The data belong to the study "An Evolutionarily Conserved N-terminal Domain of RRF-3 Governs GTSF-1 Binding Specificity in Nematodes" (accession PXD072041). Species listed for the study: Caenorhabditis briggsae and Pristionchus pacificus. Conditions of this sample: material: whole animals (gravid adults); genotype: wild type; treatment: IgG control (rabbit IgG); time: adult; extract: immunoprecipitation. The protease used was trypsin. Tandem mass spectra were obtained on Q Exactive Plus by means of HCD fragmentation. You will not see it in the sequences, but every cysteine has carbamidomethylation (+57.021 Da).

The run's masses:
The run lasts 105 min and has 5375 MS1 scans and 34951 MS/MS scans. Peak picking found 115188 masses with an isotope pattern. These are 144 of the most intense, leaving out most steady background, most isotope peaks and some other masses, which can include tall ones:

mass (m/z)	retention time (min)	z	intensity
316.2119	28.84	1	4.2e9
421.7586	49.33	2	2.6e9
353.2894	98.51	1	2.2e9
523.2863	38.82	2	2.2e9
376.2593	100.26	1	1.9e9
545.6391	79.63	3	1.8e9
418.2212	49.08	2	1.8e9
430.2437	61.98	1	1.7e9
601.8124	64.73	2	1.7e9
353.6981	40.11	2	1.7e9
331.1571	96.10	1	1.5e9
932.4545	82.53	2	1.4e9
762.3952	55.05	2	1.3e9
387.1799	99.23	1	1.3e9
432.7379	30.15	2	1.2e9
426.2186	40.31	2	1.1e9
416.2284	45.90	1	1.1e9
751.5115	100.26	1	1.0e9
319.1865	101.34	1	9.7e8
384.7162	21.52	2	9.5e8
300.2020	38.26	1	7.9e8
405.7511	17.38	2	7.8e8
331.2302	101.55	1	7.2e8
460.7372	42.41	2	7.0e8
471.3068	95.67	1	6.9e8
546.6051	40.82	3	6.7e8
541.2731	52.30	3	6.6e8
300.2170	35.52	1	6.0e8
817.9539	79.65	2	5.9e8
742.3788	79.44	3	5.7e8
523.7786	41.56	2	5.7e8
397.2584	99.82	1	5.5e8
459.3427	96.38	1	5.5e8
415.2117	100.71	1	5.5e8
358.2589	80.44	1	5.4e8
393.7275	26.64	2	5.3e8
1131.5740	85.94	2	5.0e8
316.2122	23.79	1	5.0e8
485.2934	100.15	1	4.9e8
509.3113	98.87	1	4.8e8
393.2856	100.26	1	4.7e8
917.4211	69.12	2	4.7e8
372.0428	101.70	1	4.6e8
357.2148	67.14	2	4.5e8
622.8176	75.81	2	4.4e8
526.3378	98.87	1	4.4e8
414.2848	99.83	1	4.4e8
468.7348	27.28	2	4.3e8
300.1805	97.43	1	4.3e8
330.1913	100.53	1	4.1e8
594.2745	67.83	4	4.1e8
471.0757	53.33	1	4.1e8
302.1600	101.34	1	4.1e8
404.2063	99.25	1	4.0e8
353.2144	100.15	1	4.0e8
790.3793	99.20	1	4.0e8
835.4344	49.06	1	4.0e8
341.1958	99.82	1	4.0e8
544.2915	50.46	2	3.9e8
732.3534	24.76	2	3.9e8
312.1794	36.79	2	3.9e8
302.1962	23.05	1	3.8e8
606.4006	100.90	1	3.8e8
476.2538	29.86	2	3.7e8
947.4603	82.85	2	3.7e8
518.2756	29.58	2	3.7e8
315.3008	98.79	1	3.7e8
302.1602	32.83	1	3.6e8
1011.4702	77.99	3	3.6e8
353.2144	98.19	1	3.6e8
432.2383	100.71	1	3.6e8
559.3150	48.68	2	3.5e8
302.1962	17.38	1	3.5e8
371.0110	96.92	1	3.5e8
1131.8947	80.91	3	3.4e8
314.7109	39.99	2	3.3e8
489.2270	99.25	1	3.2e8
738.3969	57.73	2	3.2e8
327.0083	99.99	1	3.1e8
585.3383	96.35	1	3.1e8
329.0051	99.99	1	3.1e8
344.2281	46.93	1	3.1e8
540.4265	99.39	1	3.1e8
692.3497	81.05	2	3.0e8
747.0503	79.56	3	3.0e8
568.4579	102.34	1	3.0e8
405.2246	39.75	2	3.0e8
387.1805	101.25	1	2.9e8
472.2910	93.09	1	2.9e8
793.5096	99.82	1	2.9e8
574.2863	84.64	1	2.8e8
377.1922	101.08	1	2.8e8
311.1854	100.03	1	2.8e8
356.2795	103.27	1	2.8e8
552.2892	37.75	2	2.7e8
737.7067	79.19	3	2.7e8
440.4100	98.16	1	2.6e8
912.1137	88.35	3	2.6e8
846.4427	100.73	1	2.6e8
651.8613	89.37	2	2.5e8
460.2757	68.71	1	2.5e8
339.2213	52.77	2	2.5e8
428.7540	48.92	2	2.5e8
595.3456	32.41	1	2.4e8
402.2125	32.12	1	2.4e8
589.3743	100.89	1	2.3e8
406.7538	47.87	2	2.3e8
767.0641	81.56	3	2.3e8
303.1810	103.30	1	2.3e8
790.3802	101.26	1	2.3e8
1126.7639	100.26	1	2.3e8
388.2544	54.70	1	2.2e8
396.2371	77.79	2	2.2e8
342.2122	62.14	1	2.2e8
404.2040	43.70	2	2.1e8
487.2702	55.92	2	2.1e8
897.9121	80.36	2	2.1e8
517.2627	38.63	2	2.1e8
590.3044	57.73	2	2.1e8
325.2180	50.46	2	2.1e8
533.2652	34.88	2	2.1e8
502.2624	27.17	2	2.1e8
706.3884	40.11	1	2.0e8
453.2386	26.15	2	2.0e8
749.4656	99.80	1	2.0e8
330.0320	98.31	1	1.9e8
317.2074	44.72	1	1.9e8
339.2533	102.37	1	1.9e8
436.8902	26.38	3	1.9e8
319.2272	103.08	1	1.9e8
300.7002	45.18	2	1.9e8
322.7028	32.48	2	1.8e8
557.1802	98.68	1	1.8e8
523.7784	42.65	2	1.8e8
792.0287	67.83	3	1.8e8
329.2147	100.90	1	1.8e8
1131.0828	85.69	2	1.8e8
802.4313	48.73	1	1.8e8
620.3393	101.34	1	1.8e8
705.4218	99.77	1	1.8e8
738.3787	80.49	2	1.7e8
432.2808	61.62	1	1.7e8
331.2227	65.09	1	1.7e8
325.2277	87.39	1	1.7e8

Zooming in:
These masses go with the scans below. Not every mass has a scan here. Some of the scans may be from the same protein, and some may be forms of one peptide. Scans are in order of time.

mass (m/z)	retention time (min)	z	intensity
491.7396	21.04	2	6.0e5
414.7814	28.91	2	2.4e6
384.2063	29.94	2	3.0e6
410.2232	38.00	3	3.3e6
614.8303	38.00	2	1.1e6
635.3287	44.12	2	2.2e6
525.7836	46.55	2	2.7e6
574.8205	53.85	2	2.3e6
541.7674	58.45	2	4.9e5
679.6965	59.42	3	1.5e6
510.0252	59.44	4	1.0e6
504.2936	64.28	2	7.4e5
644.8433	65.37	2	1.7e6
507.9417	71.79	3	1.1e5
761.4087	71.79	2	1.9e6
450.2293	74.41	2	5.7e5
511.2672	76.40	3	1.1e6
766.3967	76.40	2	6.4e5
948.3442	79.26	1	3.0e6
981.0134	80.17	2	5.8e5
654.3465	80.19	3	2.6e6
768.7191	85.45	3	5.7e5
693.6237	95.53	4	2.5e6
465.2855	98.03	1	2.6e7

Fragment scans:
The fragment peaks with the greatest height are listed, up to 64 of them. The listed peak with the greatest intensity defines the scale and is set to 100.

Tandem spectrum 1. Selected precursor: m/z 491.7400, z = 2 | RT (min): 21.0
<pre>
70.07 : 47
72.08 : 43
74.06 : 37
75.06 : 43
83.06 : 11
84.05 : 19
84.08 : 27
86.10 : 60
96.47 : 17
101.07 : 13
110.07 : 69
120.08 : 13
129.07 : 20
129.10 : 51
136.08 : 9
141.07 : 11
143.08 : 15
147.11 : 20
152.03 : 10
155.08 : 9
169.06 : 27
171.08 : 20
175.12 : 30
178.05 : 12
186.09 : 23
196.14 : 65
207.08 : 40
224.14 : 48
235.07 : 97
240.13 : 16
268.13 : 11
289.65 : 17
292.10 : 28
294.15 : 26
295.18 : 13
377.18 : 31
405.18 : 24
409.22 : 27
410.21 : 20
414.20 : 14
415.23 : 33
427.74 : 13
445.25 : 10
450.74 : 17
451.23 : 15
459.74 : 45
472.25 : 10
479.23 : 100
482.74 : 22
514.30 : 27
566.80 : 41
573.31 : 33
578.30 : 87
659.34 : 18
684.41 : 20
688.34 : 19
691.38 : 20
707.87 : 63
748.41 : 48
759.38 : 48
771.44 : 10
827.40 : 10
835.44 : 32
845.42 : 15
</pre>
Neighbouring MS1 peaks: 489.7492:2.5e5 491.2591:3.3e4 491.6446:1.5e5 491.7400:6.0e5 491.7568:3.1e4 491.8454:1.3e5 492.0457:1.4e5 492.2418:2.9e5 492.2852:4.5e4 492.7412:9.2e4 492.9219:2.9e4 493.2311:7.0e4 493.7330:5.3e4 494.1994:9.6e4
Assignment: M(ox)SGIVGQM(ox)K, high
From: Dolichyl-diphosphooligosaccharide--protein glycosyltransferase subunit 1 (WBGene00098471, A0A2A6CAG0, Pristionchus pacificus)
Peak labels:
147.11 y(1)+
294.15 y(2)+
479.23 y(4)+
578.30 y(5)+
289.65 y(5)++
691.38 y(6)+
748.41 y(7)+
235.07 b(2)+
292.10 b(3)+
405.18 b(4)+
129.10 y(1)-H2O+
415.23 y(4)-CH4SO+
514.30 y(5)-CH4SO+
684.41 y(7)-CH4SO+
771.44 y(8)-CH4SO+
409.22 y(8)-H2O++
171.08 b(2)-CH4SO+
207.08 a(2)+
377.18 a(4)+
459.74 prec-CH4SO++
482.74 prec-H2O++
72.08 Imm-V
84.05 Imm-Q-NH3
84.08 Imm-K-NH3
86.10 Imm-L/I
101.07 Imm-Q

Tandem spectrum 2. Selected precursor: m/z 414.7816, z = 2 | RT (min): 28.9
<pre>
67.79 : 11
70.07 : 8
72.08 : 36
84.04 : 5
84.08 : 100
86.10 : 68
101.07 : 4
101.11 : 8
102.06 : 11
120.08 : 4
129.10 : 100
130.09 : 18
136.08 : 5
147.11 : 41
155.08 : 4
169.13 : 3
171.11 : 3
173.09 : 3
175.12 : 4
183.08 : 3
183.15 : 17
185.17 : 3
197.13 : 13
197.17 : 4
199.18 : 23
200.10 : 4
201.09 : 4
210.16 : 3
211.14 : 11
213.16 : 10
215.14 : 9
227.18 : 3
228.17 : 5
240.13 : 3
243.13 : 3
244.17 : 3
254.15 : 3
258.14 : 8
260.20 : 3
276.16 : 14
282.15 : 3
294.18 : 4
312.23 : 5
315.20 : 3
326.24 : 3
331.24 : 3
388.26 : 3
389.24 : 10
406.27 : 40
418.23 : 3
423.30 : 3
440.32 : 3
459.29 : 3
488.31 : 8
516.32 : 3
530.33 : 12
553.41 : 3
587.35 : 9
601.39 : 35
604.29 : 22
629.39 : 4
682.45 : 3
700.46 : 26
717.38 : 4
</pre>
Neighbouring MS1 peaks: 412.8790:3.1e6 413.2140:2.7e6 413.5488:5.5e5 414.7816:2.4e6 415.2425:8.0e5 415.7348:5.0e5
Assignment: KVIVIEK, high
From: Dolichyl-diphosphooligosaccharide--protein glycosyltransferase subunit 1 (WBGene00098471, A0A2A6CAG0, Pristionchus pacificus)
Peak labels:
147.11 y(1)+
276.16 y(2)+
389.24 y(3)+
488.31 y(4)+
601.39 y(5)+
700.46 y(6)+
228.17 b(2)+
440.32 b(4)+
553.41 b(5)+
682.45 b(6)+
129.10 y(1)-H2O+
130.09 y(1)-NH3+
258.14 y(2)-H2O+
210.16 b(2)-H2O+
211.14 b(2)-NH3+
423.30 b(4)-NH3+
101.11 a(1)+
406.27 prec-NH3++
185.17 internal VI-CO
213.16 internal VI
215.14 internal IE-CO
243.13 internal IE
312.23 internal VIV
326.24 internal IVI
72.08 Imm-V
84.04 Imm-E-H2O
84.08 Imm-K-NH3
86.10 Imm-L/I
102.06 Imm-E

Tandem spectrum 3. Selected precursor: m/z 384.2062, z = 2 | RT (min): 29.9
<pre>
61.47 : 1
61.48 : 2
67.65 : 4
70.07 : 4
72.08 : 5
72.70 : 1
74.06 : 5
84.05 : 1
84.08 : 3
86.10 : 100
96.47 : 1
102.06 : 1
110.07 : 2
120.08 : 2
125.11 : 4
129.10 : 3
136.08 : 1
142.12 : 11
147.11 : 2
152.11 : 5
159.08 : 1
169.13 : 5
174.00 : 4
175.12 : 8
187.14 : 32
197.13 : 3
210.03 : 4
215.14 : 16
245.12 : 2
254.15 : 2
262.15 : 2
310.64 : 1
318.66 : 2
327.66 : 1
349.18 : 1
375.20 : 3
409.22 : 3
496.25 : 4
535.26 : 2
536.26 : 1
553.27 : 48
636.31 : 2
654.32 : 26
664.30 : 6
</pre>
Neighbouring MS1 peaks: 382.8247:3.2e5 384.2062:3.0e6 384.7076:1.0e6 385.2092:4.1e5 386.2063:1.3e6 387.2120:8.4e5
Assignment: LTGSFSR, high
From: Dolichyl-diphosphooligosaccharide--protein glycosyltransferase subunit 1 (WBGene00098471, A0A2A6CAG0, Pristionchus pacificus)
Peak labels:
175.12 y(1)+
262.15 y(2)+
409.22 y(3)+
496.25 y(4)+
553.27 y(5)+
654.32 y(6)+
327.66 y(6)++
215.14 b(2)+
245.12 y(2)-NH3+
535.26 y(5)-H2O+
636.31 y(6)-H2O+
318.66 y(6)-H2O++
197.13 b(2)-H2O+
254.15 b(3)-H2O+
187.14 a(2)+
375.20 prec-H2O++
159.08 internal TG
74.06 Imm-T
86.10 Imm-L/I
120.08 Imm-F

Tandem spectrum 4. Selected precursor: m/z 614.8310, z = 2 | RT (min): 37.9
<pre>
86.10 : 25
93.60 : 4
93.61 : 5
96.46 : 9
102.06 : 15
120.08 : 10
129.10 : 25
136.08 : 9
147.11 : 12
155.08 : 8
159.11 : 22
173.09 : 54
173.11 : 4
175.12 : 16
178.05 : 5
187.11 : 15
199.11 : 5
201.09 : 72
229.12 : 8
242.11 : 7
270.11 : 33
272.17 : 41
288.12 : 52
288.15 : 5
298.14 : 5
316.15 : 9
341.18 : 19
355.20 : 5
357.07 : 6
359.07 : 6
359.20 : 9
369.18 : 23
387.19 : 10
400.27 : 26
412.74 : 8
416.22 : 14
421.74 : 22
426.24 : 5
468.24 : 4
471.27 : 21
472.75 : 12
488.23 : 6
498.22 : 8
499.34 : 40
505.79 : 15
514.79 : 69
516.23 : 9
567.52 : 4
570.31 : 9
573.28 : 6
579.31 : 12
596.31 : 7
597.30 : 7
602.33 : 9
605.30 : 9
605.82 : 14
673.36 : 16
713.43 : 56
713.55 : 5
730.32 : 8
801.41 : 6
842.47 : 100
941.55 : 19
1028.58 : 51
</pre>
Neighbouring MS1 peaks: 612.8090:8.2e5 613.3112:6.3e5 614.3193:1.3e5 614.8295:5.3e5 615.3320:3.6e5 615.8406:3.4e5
Assignment: AESVEVDVKPR, high
From: Dolichyl-diphosphooligosaccharide--protein glycosyltransferase subunit 1 (WBGene00098471, A0A2A6CAG0, Pristionchus pacificus)
Peak labels:
175.12 y(1)+
272.17 y(2)+
400.27 y(3)+
499.34 y(4)+
713.43 y(6)+
842.47 y(7)+
421.74 y(7)++
941.55 y(8)+
471.27 y(8)++
1028.58 y(9)+
514.79 y(9)++
579.31 y(10)++
201.09 b(2)+
288.12 b(3)+
387.19 b(4)+
516.23 b(5)+
730.32 b(7)+
412.74 y(7)-H2O++
505.79 y(9)-H2O++
570.31 y(10)-H2O++
270.11 b(3)-H2O+
369.18 b(4)-H2O+
498.22 b(5)-H2O+
173.09 a(2)+
488.23 a(5)+
605.82 prec-H2O++
159.11 internal SV-CO
187.11 internal SV
229.12 internal VE
298.14 internal ESV-H2O
316.15 internal ESV
102.06 Imm-E

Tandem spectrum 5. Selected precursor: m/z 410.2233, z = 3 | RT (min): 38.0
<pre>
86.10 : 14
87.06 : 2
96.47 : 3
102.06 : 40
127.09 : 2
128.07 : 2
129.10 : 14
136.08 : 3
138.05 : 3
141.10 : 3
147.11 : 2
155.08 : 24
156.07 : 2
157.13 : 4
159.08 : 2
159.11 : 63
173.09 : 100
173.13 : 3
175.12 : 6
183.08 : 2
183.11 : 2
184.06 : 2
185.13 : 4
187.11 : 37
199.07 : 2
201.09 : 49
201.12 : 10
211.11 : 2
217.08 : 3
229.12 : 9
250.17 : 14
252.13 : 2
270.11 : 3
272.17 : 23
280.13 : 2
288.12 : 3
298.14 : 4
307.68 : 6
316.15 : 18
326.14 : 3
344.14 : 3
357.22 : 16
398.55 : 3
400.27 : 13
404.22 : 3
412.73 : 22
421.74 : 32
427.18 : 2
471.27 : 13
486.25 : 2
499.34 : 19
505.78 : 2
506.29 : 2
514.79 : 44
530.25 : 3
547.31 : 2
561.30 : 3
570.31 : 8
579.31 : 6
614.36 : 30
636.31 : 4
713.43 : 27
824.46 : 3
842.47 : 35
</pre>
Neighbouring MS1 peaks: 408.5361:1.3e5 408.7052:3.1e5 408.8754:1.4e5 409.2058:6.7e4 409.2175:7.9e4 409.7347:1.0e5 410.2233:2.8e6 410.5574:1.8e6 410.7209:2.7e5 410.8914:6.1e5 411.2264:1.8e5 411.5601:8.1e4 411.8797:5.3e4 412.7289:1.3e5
The same neutral mass as scan 4, in a different charge state and at about the same time. Recurring here: that scan's y(3)+, y(4)+, y(6)+, y(7)+, y(7)++, y(8)++, y(9)++ and y(10)++.
Assignment: AESVEVDVKPR, high
From: Dolichyl-diphosphooligosaccharide--protein glycosyltransferase subunit 1 (WBGene00098471, A0A2A6CAG0, Pristionchus pacificus)
Peak labels:
175.12 y(1)+
272.17 y(2)+
400.27 y(3)+
499.34 y(4)+
250.17 y(4)++
614.36 y(5)+
307.68 y(5)++
713.43 y(6)+
357.22 y(6)++
842.47 y(7)+
421.74 y(7)++
471.27 y(8)++
514.79 y(9)++
579.31 y(10)++
201.09 b(2)+
288.12 b(3)+
824.46 y(7)-H2O+
412.73 y(7)-H2O++
505.78 y(9)-H2O++
570.31 y(10)-H2O++
183.08 b(2)-H2O+
270.11 b(3)-H2O+
173.09 a(2)+
404.22 prec-H2O+++
159.11 internal SV-CO
187.11 internal SV
199.07 internal ES-H2O
201.12 internal VE-CO
211.11 internal VE-H2O
217.08 internal ES
229.12 internal VE
298.14 internal ESV-H2O
316.15 internal ESV
326.14 internal EVD-H2O
344.14 internal EVD
102.06 Imm-E
506.29 y(9)-H2O++ M+1

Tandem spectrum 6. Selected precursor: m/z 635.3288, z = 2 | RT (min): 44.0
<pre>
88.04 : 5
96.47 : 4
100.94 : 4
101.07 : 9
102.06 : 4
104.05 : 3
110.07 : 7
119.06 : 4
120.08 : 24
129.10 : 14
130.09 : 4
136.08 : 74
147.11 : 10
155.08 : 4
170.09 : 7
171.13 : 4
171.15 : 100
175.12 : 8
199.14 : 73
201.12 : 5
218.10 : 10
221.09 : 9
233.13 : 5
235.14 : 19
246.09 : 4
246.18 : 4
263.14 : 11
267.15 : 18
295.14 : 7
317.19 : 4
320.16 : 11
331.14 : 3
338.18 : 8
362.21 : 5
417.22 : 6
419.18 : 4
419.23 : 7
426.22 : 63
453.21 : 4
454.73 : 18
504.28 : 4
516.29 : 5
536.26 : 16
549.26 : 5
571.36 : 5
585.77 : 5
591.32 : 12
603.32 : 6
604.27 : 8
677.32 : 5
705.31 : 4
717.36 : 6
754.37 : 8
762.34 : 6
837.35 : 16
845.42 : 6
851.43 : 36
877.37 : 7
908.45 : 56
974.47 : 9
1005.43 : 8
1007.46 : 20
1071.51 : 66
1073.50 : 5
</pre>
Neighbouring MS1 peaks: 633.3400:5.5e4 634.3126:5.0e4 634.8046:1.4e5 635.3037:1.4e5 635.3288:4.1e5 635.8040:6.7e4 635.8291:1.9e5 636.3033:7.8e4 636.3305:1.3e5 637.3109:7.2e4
Assignment: VVYGPYSNTAAK, high
From: Dolichyl-diphosphooligosaccharide--protein glycosyltransferase subunit 1 (WBGene00098471, A0A2A6CAG0, Pristionchus pacificus)
Peak labels:
147.11 y(1)+
504.28 y(5)+
591.32 y(6)+
754.37 y(7)+
851.43 y(8)+
426.22 y(8)++
908.45 y(9)+
454.73 y(9)++
1071.51 y(10)+
536.26 y(10)++
199.14 b(2)+
362.21 b(3)+
419.23 b(4)+
516.29 b(5)+
129.10 y(1)-H2O+
130.09 y(1)-NH3+
201.12 y(2)-NH3+
171.15 a(2)+
155.08 internal GP
221.09 internal YG
235.14 internal VY-CO
263.14 internal VY
320.16 internal VYG
136.08 Imm-Y

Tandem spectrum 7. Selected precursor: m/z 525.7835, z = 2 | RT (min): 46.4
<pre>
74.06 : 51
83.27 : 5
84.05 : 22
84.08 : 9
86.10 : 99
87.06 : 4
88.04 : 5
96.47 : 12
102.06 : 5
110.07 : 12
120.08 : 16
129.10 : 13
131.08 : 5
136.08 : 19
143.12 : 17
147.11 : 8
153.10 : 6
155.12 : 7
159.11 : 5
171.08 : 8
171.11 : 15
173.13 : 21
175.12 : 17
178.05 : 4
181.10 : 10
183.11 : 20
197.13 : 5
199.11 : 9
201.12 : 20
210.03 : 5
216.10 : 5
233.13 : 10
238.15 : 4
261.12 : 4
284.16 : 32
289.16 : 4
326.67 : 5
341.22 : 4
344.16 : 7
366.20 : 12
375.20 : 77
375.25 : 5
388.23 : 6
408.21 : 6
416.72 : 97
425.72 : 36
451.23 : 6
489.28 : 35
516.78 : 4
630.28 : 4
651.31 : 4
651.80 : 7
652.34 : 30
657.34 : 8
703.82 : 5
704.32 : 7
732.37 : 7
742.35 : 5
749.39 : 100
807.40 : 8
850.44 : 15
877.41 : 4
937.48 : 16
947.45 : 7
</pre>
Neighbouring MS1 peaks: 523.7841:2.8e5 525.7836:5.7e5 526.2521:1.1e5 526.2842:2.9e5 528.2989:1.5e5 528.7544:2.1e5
Assignment: LSTPYTVNR, high
From: Dolichyl-diphosphooligosaccharide--protein glycosyltransferase subunit 1 (WBGene00098471, A0A2A6CAG0, Pristionchus pacificus)
Peak labels:
175.12 y(1)+
289.16 y(2)+
388.23 y(3)+
489.28 y(4)+
652.34 y(5)+
326.67 y(5)++
749.39 y(6)+
375.20 y(6)++
850.44 y(7)+
425.72 y(7)++
937.48 y(8)+
201.12 b(2)+
732.37 y(6)-NH3+
366.20 y(6)-H2O++
416.72 y(7)-H2O++
183.11 b(2)-H2O+
284.16 b(3)-H2O+
173.13 a(2)+
516.78 prec-H2O++
171.11 internal TP-CO
181.10 internal TP-H2O
199.11 internal TP
233.13 internal PY-CO
261.12 internal PY
74.06 Imm-T
86.10 Imm-L/I
87.06 Imm-N
136.08 Imm-Y

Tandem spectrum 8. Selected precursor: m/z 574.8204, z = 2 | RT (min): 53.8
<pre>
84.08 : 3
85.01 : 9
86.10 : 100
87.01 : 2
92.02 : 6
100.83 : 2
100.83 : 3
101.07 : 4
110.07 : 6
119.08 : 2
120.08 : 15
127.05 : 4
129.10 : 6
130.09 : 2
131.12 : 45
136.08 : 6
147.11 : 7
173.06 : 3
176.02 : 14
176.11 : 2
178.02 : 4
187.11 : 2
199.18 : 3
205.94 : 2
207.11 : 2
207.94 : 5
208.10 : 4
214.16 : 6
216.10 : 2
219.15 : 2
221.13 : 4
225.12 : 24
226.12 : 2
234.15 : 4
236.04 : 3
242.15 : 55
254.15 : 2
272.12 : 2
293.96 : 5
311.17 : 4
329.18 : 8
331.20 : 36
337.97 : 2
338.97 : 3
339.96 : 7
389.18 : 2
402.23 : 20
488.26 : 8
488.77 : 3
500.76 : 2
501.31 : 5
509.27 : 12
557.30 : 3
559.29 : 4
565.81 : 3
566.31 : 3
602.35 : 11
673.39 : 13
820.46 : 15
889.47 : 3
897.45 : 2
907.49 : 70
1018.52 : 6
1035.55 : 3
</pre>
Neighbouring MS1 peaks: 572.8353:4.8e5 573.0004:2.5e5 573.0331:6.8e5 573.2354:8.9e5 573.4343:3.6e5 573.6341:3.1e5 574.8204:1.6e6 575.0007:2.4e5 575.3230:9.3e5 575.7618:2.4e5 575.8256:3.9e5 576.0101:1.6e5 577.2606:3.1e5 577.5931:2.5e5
Assignment: LQSFATVAPSK, high
From: Dolichyl-diphosphooligosaccharide--protein glycosyltransferase subunit 1 (WBGene00098471, A0A2A6CAG0, Pristionchus pacificus)
Peak labels:
147.11 y(1)+
234.15 y(2)+
331.20 y(3)+
402.23 y(4)+
501.31 y(5)+
602.35 y(6)+
673.39 y(7)+
820.46 y(8)+
907.49 y(9)+
1035.55 y(10)+
242.15 b(2)+
329.18 b(3)+
129.10 y(1)-H2O+
130.09 y(1)-NH3+
1018.52 y(10)-NH3+
509.27 y(10)-H2O++
225.12 b(2)-NH3+
311.17 b(3)-H2O+
214.16 a(2)+
565.81 prec-H2O++
566.31 prec-NH3++
216.10 internal QS
84.08 Imm-K-NH3
86.10 Imm-L/I
101.07 Imm-Q
120.08 Imm-F

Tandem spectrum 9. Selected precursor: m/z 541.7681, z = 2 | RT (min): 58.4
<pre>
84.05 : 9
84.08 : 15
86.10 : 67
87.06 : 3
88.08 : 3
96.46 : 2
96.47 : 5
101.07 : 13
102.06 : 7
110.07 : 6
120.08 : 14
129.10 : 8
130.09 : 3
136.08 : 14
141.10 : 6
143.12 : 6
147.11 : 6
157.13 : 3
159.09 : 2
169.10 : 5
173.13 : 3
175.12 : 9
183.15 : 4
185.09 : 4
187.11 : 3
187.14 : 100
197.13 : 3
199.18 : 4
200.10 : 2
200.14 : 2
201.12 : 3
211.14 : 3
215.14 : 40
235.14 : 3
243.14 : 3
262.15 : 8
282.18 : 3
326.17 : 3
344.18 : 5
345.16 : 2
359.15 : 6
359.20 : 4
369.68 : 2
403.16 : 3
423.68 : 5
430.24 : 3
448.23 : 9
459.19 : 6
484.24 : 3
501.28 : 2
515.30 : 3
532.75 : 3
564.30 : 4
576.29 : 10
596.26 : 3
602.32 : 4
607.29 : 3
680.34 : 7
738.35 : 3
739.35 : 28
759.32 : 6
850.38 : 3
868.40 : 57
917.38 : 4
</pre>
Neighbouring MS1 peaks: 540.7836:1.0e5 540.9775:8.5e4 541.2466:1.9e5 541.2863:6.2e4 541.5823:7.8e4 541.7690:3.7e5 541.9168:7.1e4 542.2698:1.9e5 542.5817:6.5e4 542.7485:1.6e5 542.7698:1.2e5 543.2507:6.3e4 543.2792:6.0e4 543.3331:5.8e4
Assignment: TLEYQWSR, high
From: Dolichyl-diphosphooligosaccharide--protein glycosyltransferase subunit 1 (WBGene00098471, A0A2A6CAG0, Pristionchus pacificus)
Peak labels:
175.12 y(1)+
262.15 y(2)+
448.23 y(3)+
576.29 y(4)+
739.35 y(5)+
868.40 y(6)+
215.14 b(2)+
344.18 b(3)+
850.38 y(6)-H2O+
197.13 b(2)-H2O+
326.17 b(3)-H2O+
187.14 a(2)+
243.14 internal LE
84.05 Imm-E-H2O
86.10 Imm-L/I
101.07 Imm-Q
102.06 Imm-E
136.08 Imm-Y
159.09 Imm-W

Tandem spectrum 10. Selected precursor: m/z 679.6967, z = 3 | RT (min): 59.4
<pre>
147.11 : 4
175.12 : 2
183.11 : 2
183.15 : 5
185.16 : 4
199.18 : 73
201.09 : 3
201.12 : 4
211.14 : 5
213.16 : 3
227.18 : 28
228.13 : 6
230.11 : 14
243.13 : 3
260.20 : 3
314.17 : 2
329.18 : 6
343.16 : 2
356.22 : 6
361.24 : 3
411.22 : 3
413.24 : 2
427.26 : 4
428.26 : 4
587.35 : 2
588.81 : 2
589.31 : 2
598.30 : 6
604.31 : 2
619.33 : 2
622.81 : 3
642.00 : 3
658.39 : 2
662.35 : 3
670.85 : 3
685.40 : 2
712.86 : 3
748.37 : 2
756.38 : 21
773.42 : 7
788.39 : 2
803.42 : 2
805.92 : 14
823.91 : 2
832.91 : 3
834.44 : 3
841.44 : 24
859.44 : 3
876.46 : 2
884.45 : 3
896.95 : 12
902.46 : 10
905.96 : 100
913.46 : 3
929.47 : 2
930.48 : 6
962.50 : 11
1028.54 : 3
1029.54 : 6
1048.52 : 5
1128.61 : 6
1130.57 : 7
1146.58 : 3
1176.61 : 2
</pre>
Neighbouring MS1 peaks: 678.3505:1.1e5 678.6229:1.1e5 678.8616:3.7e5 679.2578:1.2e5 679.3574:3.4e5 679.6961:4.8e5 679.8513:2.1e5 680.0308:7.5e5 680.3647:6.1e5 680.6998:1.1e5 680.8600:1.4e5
Assignment: LIEAVSTFKGDKEEETLK, high
From: Dolichyl-diphosphooligosaccharide--protein glycosyltransferase subunit 1 (WBGene00098471, A0A2A6CAG0, Pristionchus pacificus)
Peak labels:
147.11 y(1)+
260.20 y(2)+
361.24 y(3)+
619.33 y(5)+
748.37 y(6)+
876.46 y(7)+
1048.52 y(9)+
1176.61 y(10)+
588.81 y(10)++
662.35 y(11)++
712.86 y(12)++
756.38 y(13)++
805.92 y(14)++
841.44 y(15)++
905.96 y(16)++
604.31 y(16)+++
962.50 y(17)++
642.00 y(17)+++
227.18 b(2)+
356.22 b(3)+
427.26 b(4)+
859.44 y(7)-NH3+
896.95 y(16)-H2O++
199.18 a(2)+
201.09 internal EA
243.13 internal IE
314.17 internal IEA
413.24 internal IEAV
Further peaks fit a co-eluting peptide: LNDLEDALQQAK (2+, m/z 679.35): b(2)+ 228.13, b(3)+ 343.16, y(5)+ 587.35, y(6)+ 658.39, y(7)+ 773.42, y(8)+ 902.46, y(10)+ 1130.57

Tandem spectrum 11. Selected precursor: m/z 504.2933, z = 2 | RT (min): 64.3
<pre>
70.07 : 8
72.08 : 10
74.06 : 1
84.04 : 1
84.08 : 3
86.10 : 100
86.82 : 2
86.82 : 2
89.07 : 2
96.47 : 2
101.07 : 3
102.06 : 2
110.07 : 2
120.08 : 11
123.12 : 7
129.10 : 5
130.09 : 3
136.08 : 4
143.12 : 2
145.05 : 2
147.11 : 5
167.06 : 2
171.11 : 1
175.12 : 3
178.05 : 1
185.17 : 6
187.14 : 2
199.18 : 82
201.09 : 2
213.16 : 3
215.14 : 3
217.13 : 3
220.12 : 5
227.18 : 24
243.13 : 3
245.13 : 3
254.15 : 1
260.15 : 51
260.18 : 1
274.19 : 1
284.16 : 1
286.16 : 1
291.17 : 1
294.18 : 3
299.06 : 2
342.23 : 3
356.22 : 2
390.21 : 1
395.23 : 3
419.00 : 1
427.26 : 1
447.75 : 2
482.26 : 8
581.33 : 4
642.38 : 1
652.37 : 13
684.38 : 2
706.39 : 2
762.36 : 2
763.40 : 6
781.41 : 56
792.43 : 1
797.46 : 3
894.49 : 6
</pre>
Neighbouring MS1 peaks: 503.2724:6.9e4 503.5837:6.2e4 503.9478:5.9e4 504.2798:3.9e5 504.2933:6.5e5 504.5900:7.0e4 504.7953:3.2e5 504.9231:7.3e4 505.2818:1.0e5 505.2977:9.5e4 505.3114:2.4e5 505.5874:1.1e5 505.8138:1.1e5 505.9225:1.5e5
Against scan 10, the neutral mass is about 1029.50 Da lighter. Shared peaks include scan 10's b(2)+, b(3)+, b(4)+ and y(1)+. Shifted by that mass, divided by the ion's charge: that scan's y(14)++ to 291.17 (y(5)++ here), y(17)++ to 447.75 (y(8)++ here).
Assignment: LIEAVSTFK, high
From: Dolichyl-diphosphooligosaccharide--protein glycosyltransferase subunit 1 (WBGene00098471, A0A2A6CAG0, Pristionchus pacificus)
Peak labels:
147.11 y(1)+
294.18 y(2)+
395.23 y(3)+
482.26 y(4)+
581.33 y(5)+
291.17 y(5)++
652.37 y(6)+
781.41 y(7)+
894.49 y(8)+
447.75 y(8)++
227.18 b(2)+
356.22 b(3)+
427.26 b(4)+
129.10 y(1)-H2O+
130.09 y(1)-NH3+
763.40 y(7)-H2O+
199.18 a(2)+
143.12 internal AV-CO
171.11 internal AV
201.09 internal EA
215.14 internal IE-CO
243.13 internal IE
72.08 Imm-V
74.06 Imm-T
84.04 Imm-E-H2O
84.08 Imm-K-NH3
86.10 Imm-L/I
102.06 Imm-E
120.08 Imm-F

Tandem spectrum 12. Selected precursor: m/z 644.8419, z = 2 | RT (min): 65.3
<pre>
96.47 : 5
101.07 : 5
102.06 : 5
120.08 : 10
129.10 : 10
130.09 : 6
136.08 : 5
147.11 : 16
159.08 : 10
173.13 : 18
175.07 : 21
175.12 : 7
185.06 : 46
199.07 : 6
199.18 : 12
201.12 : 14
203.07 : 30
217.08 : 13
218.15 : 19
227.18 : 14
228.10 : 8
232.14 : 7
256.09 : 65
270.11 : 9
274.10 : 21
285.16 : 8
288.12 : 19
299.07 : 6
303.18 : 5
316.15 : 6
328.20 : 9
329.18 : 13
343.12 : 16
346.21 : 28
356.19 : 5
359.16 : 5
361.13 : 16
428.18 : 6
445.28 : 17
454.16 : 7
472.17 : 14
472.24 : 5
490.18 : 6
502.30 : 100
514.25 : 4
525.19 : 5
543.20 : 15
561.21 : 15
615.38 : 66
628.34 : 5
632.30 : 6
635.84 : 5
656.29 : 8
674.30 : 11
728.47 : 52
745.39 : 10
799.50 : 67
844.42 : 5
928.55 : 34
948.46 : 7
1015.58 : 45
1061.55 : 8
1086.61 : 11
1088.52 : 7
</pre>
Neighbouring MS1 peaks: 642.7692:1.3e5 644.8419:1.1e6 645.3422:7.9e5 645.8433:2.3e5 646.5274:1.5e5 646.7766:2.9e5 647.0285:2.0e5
Assignment: DSASEALLGVQAK, high
From: Dolichyl-diphosphooligosaccharide--protein glycosyltransferase subunit 1 (WBGene00098471, A0A2A6CAG0, Pristionchus pacificus)
Peak labels:
147.11 y(1)+
218.15 y(2)+
346.21 y(3)+
445.28 y(4)+
502.30 y(5)+
615.38 y(6)+
728.47 y(7)+
799.50 y(8)+
928.55 y(9)+
1015.58 y(10)+
1086.61 y(11)+
203.07 b(2)+
274.10 b(3)+
361.13 b(4)+
490.18 b(5)+
674.30 b(7)+
129.10 y(1)-H2O+
130.09 y(1)-NH3+
201.12 y(2)-NH3+
328.20 y(3)-H2O+
329.18 y(3)-NH3+
185.06 b(2)-H2O+
256.09 b(3)-H2O+
343.12 b(4)-H2O+
472.17 b(5)-H2O+
543.20 b(6)-H2O+
656.29 b(7)-H2O+
175.07 a(2)+
635.84 prec-H2O++
159.08 internal SA
199.07 internal SE-H2O
199.18 internal LL-CO
217.08 internal SE
227.18 internal LL
270.11 internal ASE-H2O
285.16 internal GVQ
288.12 internal ASE
356.19 internal GVQA
359.16 internal ASEA
101.07 Imm-Q
102.06 Imm-E

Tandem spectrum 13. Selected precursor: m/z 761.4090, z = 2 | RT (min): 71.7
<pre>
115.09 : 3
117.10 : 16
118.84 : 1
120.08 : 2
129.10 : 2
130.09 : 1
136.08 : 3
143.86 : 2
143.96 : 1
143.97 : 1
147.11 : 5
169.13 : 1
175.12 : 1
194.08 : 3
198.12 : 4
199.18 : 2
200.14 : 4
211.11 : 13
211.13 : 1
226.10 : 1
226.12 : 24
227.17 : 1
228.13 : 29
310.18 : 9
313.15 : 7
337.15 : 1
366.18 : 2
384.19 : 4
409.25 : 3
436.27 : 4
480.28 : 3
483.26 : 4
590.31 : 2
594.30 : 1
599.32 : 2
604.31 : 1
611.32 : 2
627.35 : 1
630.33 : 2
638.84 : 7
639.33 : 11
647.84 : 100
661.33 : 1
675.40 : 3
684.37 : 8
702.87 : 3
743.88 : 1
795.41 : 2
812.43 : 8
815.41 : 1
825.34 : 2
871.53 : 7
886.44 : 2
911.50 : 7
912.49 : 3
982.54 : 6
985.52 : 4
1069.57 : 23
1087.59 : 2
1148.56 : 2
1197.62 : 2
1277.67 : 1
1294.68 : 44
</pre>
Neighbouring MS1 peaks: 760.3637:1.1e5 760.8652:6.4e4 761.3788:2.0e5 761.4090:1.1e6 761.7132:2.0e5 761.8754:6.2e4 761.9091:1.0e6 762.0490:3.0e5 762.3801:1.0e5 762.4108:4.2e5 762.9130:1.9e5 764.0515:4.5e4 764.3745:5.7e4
Assignment: VQPQSAVQGFAVYK, high
From: Dolichyl-diphosphooligosaccharide--protein glycosyltransferase subunit 1 (WBGene00098471, A0A2A6CAG0, Pristionchus pacificus)
Peak labels:
147.11 y(1)+
310.18 y(2)+
409.25 y(3)+
480.28 y(4)+
627.35 y(5)+
684.37 y(6)+
812.43 y(7)+
911.50 y(8)+
982.54 y(9)+
1069.57 y(10)+
1197.62 y(11)+
599.32 y(11)++
1294.68 y(12)+
647.84 y(12)++
228.13 b(2)+
611.32 b(6)+
129.10 y(1)-H2O+
130.09 y(1)-NH3+
795.41 y(7)-NH3+
483.26 y(9)-NH3++
590.31 y(11)-H2O++
1277.67 y(12)-NH3+
638.84 y(12)-H2O++
639.33 y(12)-NH3++
702.87 y(13)-H2O++
211.11 b(2)-NH3+
200.14 a(2)+
198.12 internal QP-CO
226.12 internal QP
313.15 internal PQS
384.19 internal PQSA
120.08 Imm-F
136.08 Imm-Y

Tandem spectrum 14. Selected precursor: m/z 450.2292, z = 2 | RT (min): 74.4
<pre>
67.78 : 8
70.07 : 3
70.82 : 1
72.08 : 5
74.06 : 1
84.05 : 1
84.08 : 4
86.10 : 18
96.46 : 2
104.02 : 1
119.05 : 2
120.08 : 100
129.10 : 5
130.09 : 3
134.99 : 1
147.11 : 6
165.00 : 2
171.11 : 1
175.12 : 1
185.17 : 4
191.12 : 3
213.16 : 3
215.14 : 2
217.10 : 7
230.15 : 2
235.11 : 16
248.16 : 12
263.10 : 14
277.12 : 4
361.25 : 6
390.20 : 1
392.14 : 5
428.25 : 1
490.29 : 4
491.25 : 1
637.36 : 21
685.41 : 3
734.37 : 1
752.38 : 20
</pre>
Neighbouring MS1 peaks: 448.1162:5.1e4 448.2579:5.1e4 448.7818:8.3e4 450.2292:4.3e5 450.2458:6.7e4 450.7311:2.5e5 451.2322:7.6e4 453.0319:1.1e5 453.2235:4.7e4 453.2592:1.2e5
Assignment: FDFEITK, high
From: Dolichyl-diphosphooligosaccharide--protein glycosyltransferase subunit 1 (WBGene00098471, A0A2A6CAG0, Pristionchus pacificus)
Peak labels:
147.11 y(1)+
248.16 y(2)+
361.25 y(3)+
490.29 y(4)+
637.36 y(5)+
752.38 y(6)+
263.10 b(2)+
129.10 y(1)-H2O+
130.09 y(1)-NH3+
230.15 y(2)-H2O+
734.37 y(6)-H2O+
235.11 a(2)+
215.14 internal IT
277.12 internal FE
390.20 internal FEI
392.14 internal DFE
74.06 Imm-T
84.05 Imm-E-H2O
84.08 Imm-K-NH3
86.10 Imm-L/I
120.08 Imm-F

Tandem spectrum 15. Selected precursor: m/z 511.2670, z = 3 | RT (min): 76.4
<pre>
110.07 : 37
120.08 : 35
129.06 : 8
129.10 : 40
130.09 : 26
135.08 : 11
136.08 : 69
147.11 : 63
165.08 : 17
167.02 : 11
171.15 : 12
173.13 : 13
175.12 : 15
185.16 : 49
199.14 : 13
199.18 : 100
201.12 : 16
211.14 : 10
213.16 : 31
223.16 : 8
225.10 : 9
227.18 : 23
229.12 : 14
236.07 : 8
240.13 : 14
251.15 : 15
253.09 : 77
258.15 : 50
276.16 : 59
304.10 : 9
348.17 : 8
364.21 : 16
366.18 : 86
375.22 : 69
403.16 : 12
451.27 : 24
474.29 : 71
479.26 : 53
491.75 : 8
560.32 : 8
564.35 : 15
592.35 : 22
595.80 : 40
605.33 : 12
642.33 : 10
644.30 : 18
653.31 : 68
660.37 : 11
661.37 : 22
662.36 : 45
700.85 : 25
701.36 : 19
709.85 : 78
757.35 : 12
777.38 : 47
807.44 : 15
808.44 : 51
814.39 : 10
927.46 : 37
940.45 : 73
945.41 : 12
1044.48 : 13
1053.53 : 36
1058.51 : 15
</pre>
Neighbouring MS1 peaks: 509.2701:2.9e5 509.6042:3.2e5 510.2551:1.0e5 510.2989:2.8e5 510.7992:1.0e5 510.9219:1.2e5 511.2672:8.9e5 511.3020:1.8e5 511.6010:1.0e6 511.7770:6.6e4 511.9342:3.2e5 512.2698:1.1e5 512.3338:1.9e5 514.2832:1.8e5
Assignment: LLDHIYDGMVVEK, high
From: Dolichyl-diphosphooligosaccharide--protein glycosyltransferase subunit 1 (WBGene00098471, A0A2A6CAG0, Pristionchus pacificus)
Peak labels:
147.11 y(1)+
276.16 y(2)+
375.22 y(3)+
474.29 y(4)+
605.33 y(5)+
662.36 y(6)+
777.38 y(7)+
940.45 y(8)+
1053.53 y(9)+
595.80 y(10)++
653.31 y(11)++
709.85 y(12)++
227.18 b(2)+
479.26 b(4)+
240.13 b(4)++
592.35 b(5)+
927.46 b(8)+
129.10 y(1)-H2O+
130.09 y(1)-NH3+
258.15 y(2)-H2O+
644.30 y(11)-H2O++
700.85 y(12)-H2O++
199.18 a(2)+
451.27 a(4)+
564.35 a(5)+
171.15 internal VV-CO
199.14 internal VV
201.12 internal LD-CO
223.16 internal HI-CO
225.10 internal DH-CO
229.12 internal LD
251.15 internal HI
253.09 internal DH
304.10 internal DGM
366.18 internal LDH
403.16 internal DGMV
110.07 Imm-H
136.08 Imm-Y

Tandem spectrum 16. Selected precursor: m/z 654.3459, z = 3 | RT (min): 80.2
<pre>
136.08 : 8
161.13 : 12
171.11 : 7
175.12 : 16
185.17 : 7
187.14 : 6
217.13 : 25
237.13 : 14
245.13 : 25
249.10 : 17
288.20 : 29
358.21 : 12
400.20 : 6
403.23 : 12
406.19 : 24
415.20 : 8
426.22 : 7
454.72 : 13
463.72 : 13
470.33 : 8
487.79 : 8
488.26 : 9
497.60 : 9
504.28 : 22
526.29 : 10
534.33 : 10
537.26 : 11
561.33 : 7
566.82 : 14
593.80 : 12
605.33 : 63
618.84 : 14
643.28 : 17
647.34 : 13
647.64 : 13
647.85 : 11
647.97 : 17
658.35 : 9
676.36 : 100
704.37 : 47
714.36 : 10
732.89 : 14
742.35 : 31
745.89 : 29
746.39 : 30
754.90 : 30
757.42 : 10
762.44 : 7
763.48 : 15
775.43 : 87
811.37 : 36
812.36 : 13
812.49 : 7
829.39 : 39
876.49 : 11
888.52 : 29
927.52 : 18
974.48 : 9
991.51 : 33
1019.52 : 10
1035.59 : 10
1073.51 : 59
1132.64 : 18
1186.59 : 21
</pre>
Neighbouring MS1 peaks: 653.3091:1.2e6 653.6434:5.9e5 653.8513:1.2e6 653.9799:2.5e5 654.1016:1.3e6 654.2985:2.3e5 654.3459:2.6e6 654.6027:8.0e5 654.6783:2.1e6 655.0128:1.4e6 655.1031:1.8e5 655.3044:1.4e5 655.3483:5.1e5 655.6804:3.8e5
Assignment: VHYENVSPFIVATTVER, high
From: Dolichyl-diphosphooligosaccharide--protein glycosyltransferase subunit 1 (WBGene00098471, A0A2A6CAG0, Pristionchus pacificus)
Peak labels:
175.12 y(1)+
403.23 y(3)+
504.28 y(4)+
605.33 y(5)+
676.36 y(6)+
775.43 y(7)+
888.52 y(8)+
1035.59 y(9)+
1132.64 y(10)+
566.82 y(10)++
237.13 b(2)+
400.20 b(3)+
643.28 b(5)+
742.35 b(6)+
829.39 b(7)+
415.20 b(7)++
463.72 b(8)++
1073.51 b(9)+
537.26 b(9)++
1186.59 b(10)+
593.80 b(10)++
658.35 y(6)-H2O+
757.42 y(7)-H2O+
811.37 b(7)-H2O+
812.36 b(7)-NH3+
406.19 b(7)-H2O++
454.72 b(8)-H2O++
714.36 a(6)+
171.11 internal VA
217.13 internal PF-CO
245.13 internal PF
358.21 internal PFI
136.08 Imm-Y

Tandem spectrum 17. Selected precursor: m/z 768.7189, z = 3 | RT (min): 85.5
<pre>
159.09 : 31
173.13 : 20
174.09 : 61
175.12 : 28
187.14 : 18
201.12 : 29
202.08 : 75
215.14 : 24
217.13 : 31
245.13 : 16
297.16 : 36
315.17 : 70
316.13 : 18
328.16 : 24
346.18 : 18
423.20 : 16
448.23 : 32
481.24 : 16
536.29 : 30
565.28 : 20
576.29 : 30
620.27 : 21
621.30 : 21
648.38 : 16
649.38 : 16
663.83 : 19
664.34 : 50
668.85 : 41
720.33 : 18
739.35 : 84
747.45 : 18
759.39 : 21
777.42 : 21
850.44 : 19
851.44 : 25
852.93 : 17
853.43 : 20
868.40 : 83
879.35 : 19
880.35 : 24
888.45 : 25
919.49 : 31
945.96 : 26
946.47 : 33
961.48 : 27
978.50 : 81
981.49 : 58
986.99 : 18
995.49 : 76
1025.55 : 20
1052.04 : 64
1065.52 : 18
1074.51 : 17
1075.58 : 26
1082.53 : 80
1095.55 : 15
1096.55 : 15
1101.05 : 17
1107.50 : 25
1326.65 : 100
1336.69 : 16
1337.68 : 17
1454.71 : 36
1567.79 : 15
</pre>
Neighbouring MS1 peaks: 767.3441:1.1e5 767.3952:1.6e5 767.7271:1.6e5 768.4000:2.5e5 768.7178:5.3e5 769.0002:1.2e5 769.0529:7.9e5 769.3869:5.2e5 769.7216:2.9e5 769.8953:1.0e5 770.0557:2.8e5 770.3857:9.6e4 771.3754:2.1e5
Against scan 9, this peptide measures about 1221.61 Da heavier. The peaks in common include scan 9's y(1)+, y(3)+, y(4)+, y(5)+ and y(6)+.
Assignment: NSLVDAHIQPFTLEYQWSR, high
From: Dolichyl-diphosphooligosaccharide--protein glycosyltransferase subunit 1 (WBGene00098471, A0A2A6CAG0, Pristionchus pacificus)
Peak labels:
175.12 y(1)+
448.23 y(3)+
576.29 y(4)+
739.35 y(5)+
868.40 y(6)+
981.49 y(7)+
1082.53 y(8)+
1326.65 y(10)+
663.83 y(10)++
1454.71 y(11)+
1567.79 y(12)+
852.93 y(13)++
888.45 y(14)++
945.96 y(15)++
995.49 y(16)++
1052.04 y(17)++
1095.55 y(18)++
202.08 b(2)+
315.17 b(3)+
850.44 b(8)+
978.50 b(9)+
1065.52 b(18)++
986.99 y(16)-NH3++
297.16 b(3)-H2O+
720.33 b(7)-NH3+
481.24 b(9)-NH3++
174.09 a(2)+
173.13 internal SL-CO
187.14 internal TL-CO
201.12 internal SL
215.14 internal TL
217.13 internal PF-CO
245.13 internal PF
346.18 internal PFT
423.20 internal VDAH
159.09 Imm-W
853.43 y(13)++ M+1
946.47 y(15)++ M+1

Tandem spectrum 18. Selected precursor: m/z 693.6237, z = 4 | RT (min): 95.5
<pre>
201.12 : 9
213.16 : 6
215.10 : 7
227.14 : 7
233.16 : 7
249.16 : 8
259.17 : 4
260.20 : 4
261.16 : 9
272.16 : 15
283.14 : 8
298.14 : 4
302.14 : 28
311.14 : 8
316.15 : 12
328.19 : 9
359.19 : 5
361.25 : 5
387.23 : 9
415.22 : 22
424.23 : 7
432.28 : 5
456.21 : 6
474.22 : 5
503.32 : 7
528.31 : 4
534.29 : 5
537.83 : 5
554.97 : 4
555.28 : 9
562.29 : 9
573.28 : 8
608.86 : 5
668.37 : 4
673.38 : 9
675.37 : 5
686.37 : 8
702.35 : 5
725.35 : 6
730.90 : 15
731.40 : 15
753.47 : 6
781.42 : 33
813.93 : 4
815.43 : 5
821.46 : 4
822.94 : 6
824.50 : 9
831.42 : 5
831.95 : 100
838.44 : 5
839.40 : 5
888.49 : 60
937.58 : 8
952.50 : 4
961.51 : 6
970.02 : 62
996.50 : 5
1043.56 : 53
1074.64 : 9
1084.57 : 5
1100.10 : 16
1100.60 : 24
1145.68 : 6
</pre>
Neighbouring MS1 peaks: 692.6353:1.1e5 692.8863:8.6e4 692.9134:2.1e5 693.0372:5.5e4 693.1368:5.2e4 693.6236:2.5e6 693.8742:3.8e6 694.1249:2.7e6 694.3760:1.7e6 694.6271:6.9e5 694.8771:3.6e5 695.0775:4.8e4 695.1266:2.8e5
Assignment: SALSDVLFYITTDEAAHLAHIAATIK, high
From: Dolichyl-diphosphooligosaccharide--protein glycosyltransferase subunit 1 (WBGene00098471, A0A2A6CAG0, Pristionchus pacificus)
Peak labels:
260.20 y(2)+
361.25 y(3)+
432.28 y(4)+
503.32 y(5)+
753.47 y(7)+
824.50 y(8)+
937.58 y(9)+
1074.64 y(10)+
537.83 y(10)++
1145.68 y(11)+
608.86 y(12)++
673.38 y(13)++
730.90 y(14)++
781.42 y(15)++
831.95 y(16)++
554.97 y(16)+++
888.49 y(17)++
970.02 y(18)++
1043.56 y(19)++
1100.10 y(20)++
272.16 b(3)+
359.19 b(4)+
474.22 b(5)+
686.37 b(7)+
996.50 b(9)+
822.94 y(16)-H2O++
961.51 y(18)-NH3++
456.21 b(5)-H2O+
555.28 b(6)-H2O+
668.37 b(7)-H2O+
815.43 b(8)-H2O+
201.12 internal LS
213.16 internal VL
215.10 internal DV
233.16 internal LF-CO
261.16 internal LF
283.14 internal FY-CO
298.14 internal LSD-H2O
302.14 internal SDV
311.14 internal FY
316.15 internal LSD
328.19 internal DVL
415.22 internal LSDV
424.23 internal LFY
731.40 y(14)++ M+1
1100.60 y(20)++ M+1

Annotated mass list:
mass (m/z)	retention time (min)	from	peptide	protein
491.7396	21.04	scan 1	M(ox)SGIVGQM(ox)K	Dolichyl-diphosphooligosaccharide--protein glycosyltransferase subunit 1 (A0A2A6CAG0)
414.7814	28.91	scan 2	KVIVIEK	Dolichyl-diphosphooligosaccharide--protein glycosyltransferase subunit 1 (A0A2A6CAG0)
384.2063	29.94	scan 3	LTGSFSR	Dolichyl-diphosphooligosaccharide--protein glycosyltransferase subunit 1 (A0A2A6CAG0)
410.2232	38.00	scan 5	AESVEVDVKPR	Dolichyl-diphosphooligosaccharide--protein glycosyltransferase subunit 1 (A0A2A6CAG0)
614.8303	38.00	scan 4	AESVEVDVKPR	Dolichyl-diphosphooligosaccharide--protein glycosyltransferase subunit 1 (A0A2A6CAG0)
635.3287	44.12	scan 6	VVYGPYSNTAAK	Dolichyl-diphosphooligosaccharide--protein glycosyltransferase subunit 1 (A0A2A6CAG0)
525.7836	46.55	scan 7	LSTPYTVNR	Dolichyl-diphosphooligosaccharide--protein glycosyltransferase subunit 1 (A0A2A6CAG0)
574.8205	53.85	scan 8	LQSFATVAPSK	Dolichyl-diphosphooligosaccharide--protein glycosyltransferase subunit 1 (A0A2A6CAG0)
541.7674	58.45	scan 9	TLEYQWSR	Dolichyl-diphosphooligosaccharide--protein glycosyltransferase subunit 1 (A0A2A6CAG0)
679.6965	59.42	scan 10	LIEAVSTFKGDKEEETLK	Dolichyl-diphosphooligosaccharide--protein glycosyltransferase subunit 1 (A0A2A6CAG0)
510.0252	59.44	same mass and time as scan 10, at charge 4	LIEAVSTFKGDKEEETLK	Dolichyl-diphosphooligosaccharide--protein glycosyltransferase subunit 1 (A0A2A6CAG0)
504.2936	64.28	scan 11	LIEAVSTFK	Dolichyl-diphosphooligosaccharide--protein glycosyltransferase subunit 1 (A0A2A6CAG0)
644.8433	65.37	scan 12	DSASEALLGVQAK	Dolichyl-diphosphooligosaccharide--protein glycosyltransferase subunit 1 (A0A2A6CAG0)
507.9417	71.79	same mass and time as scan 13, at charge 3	VQPQSAVQGFAVYK	Dolichyl-diphosphooligosaccharide--protein glycosyltransferase subunit 1 (A0A2A6CAG0)
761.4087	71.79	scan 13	VQPQSAVQGFAVYK	Dolichyl-diphosphooligosaccharide--protein glycosyltransferase subunit 1 (A0A2A6CAG0)
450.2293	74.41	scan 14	FDFEITK	Dolichyl-diphosphooligosaccharide--protein glycosyltransferase subunit 1 (A0A2A6CAG0)
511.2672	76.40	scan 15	LLDHIYDGMVVEK	Dolichyl-diphosphooligosaccharide--protein glycosyltransferase subunit 1 (A0A2A6CAG0)
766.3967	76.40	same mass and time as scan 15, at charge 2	LLDHIYDGMVVEK	Dolichyl-diphosphooligosaccharide--protein glycosyltransferase subunit 1 (A0A2A6CAG0)
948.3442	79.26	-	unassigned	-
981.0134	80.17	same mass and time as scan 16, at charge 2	VHYENVSPFIVATTVER	Dolichyl-diphosphooligosaccharide--protein glycosyltransferase subunit 1 (A0A2A6CAG0)
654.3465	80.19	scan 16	VHYENVSPFIVATTVER	Dolichyl-diphosphooligosaccharide--protein glycosyltransferase subunit 1 (A0A2A6CAG0)
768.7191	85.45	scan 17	NSLVDAHIQPFTLEYQWSR	Dolichyl-diphosphooligosaccharide--protein glycosyltransferase subunit 1 (A0A2A6CAG0)
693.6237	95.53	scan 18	SALSDVLFYITTDEAAHLAHIAATIK	Dolichyl-diphosphooligosaccharide--protein glycosyltransferase subunit 1 (A0A2A6CAG0)
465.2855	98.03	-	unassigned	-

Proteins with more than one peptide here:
- Scans 1, 2, 3, 4, 5, 6, 7, 8, 9, 10, 11, 12, 13, 14, 15, 16, 17 and 18: 17 peptides of Dolichyl-diphosphooligosaccharide--protein glycosyltransferase subunit 1 (WBGene00098471, A0A2A6CAG0, Pristionchus pacificus). These scans cover residues 59-84, 90-103, 171-181, 187-198, 205-221, 246-252, 299-309, 345-357, 373-381, 397-422, 449-468, 486-503 and 520-528 of its 591 residues.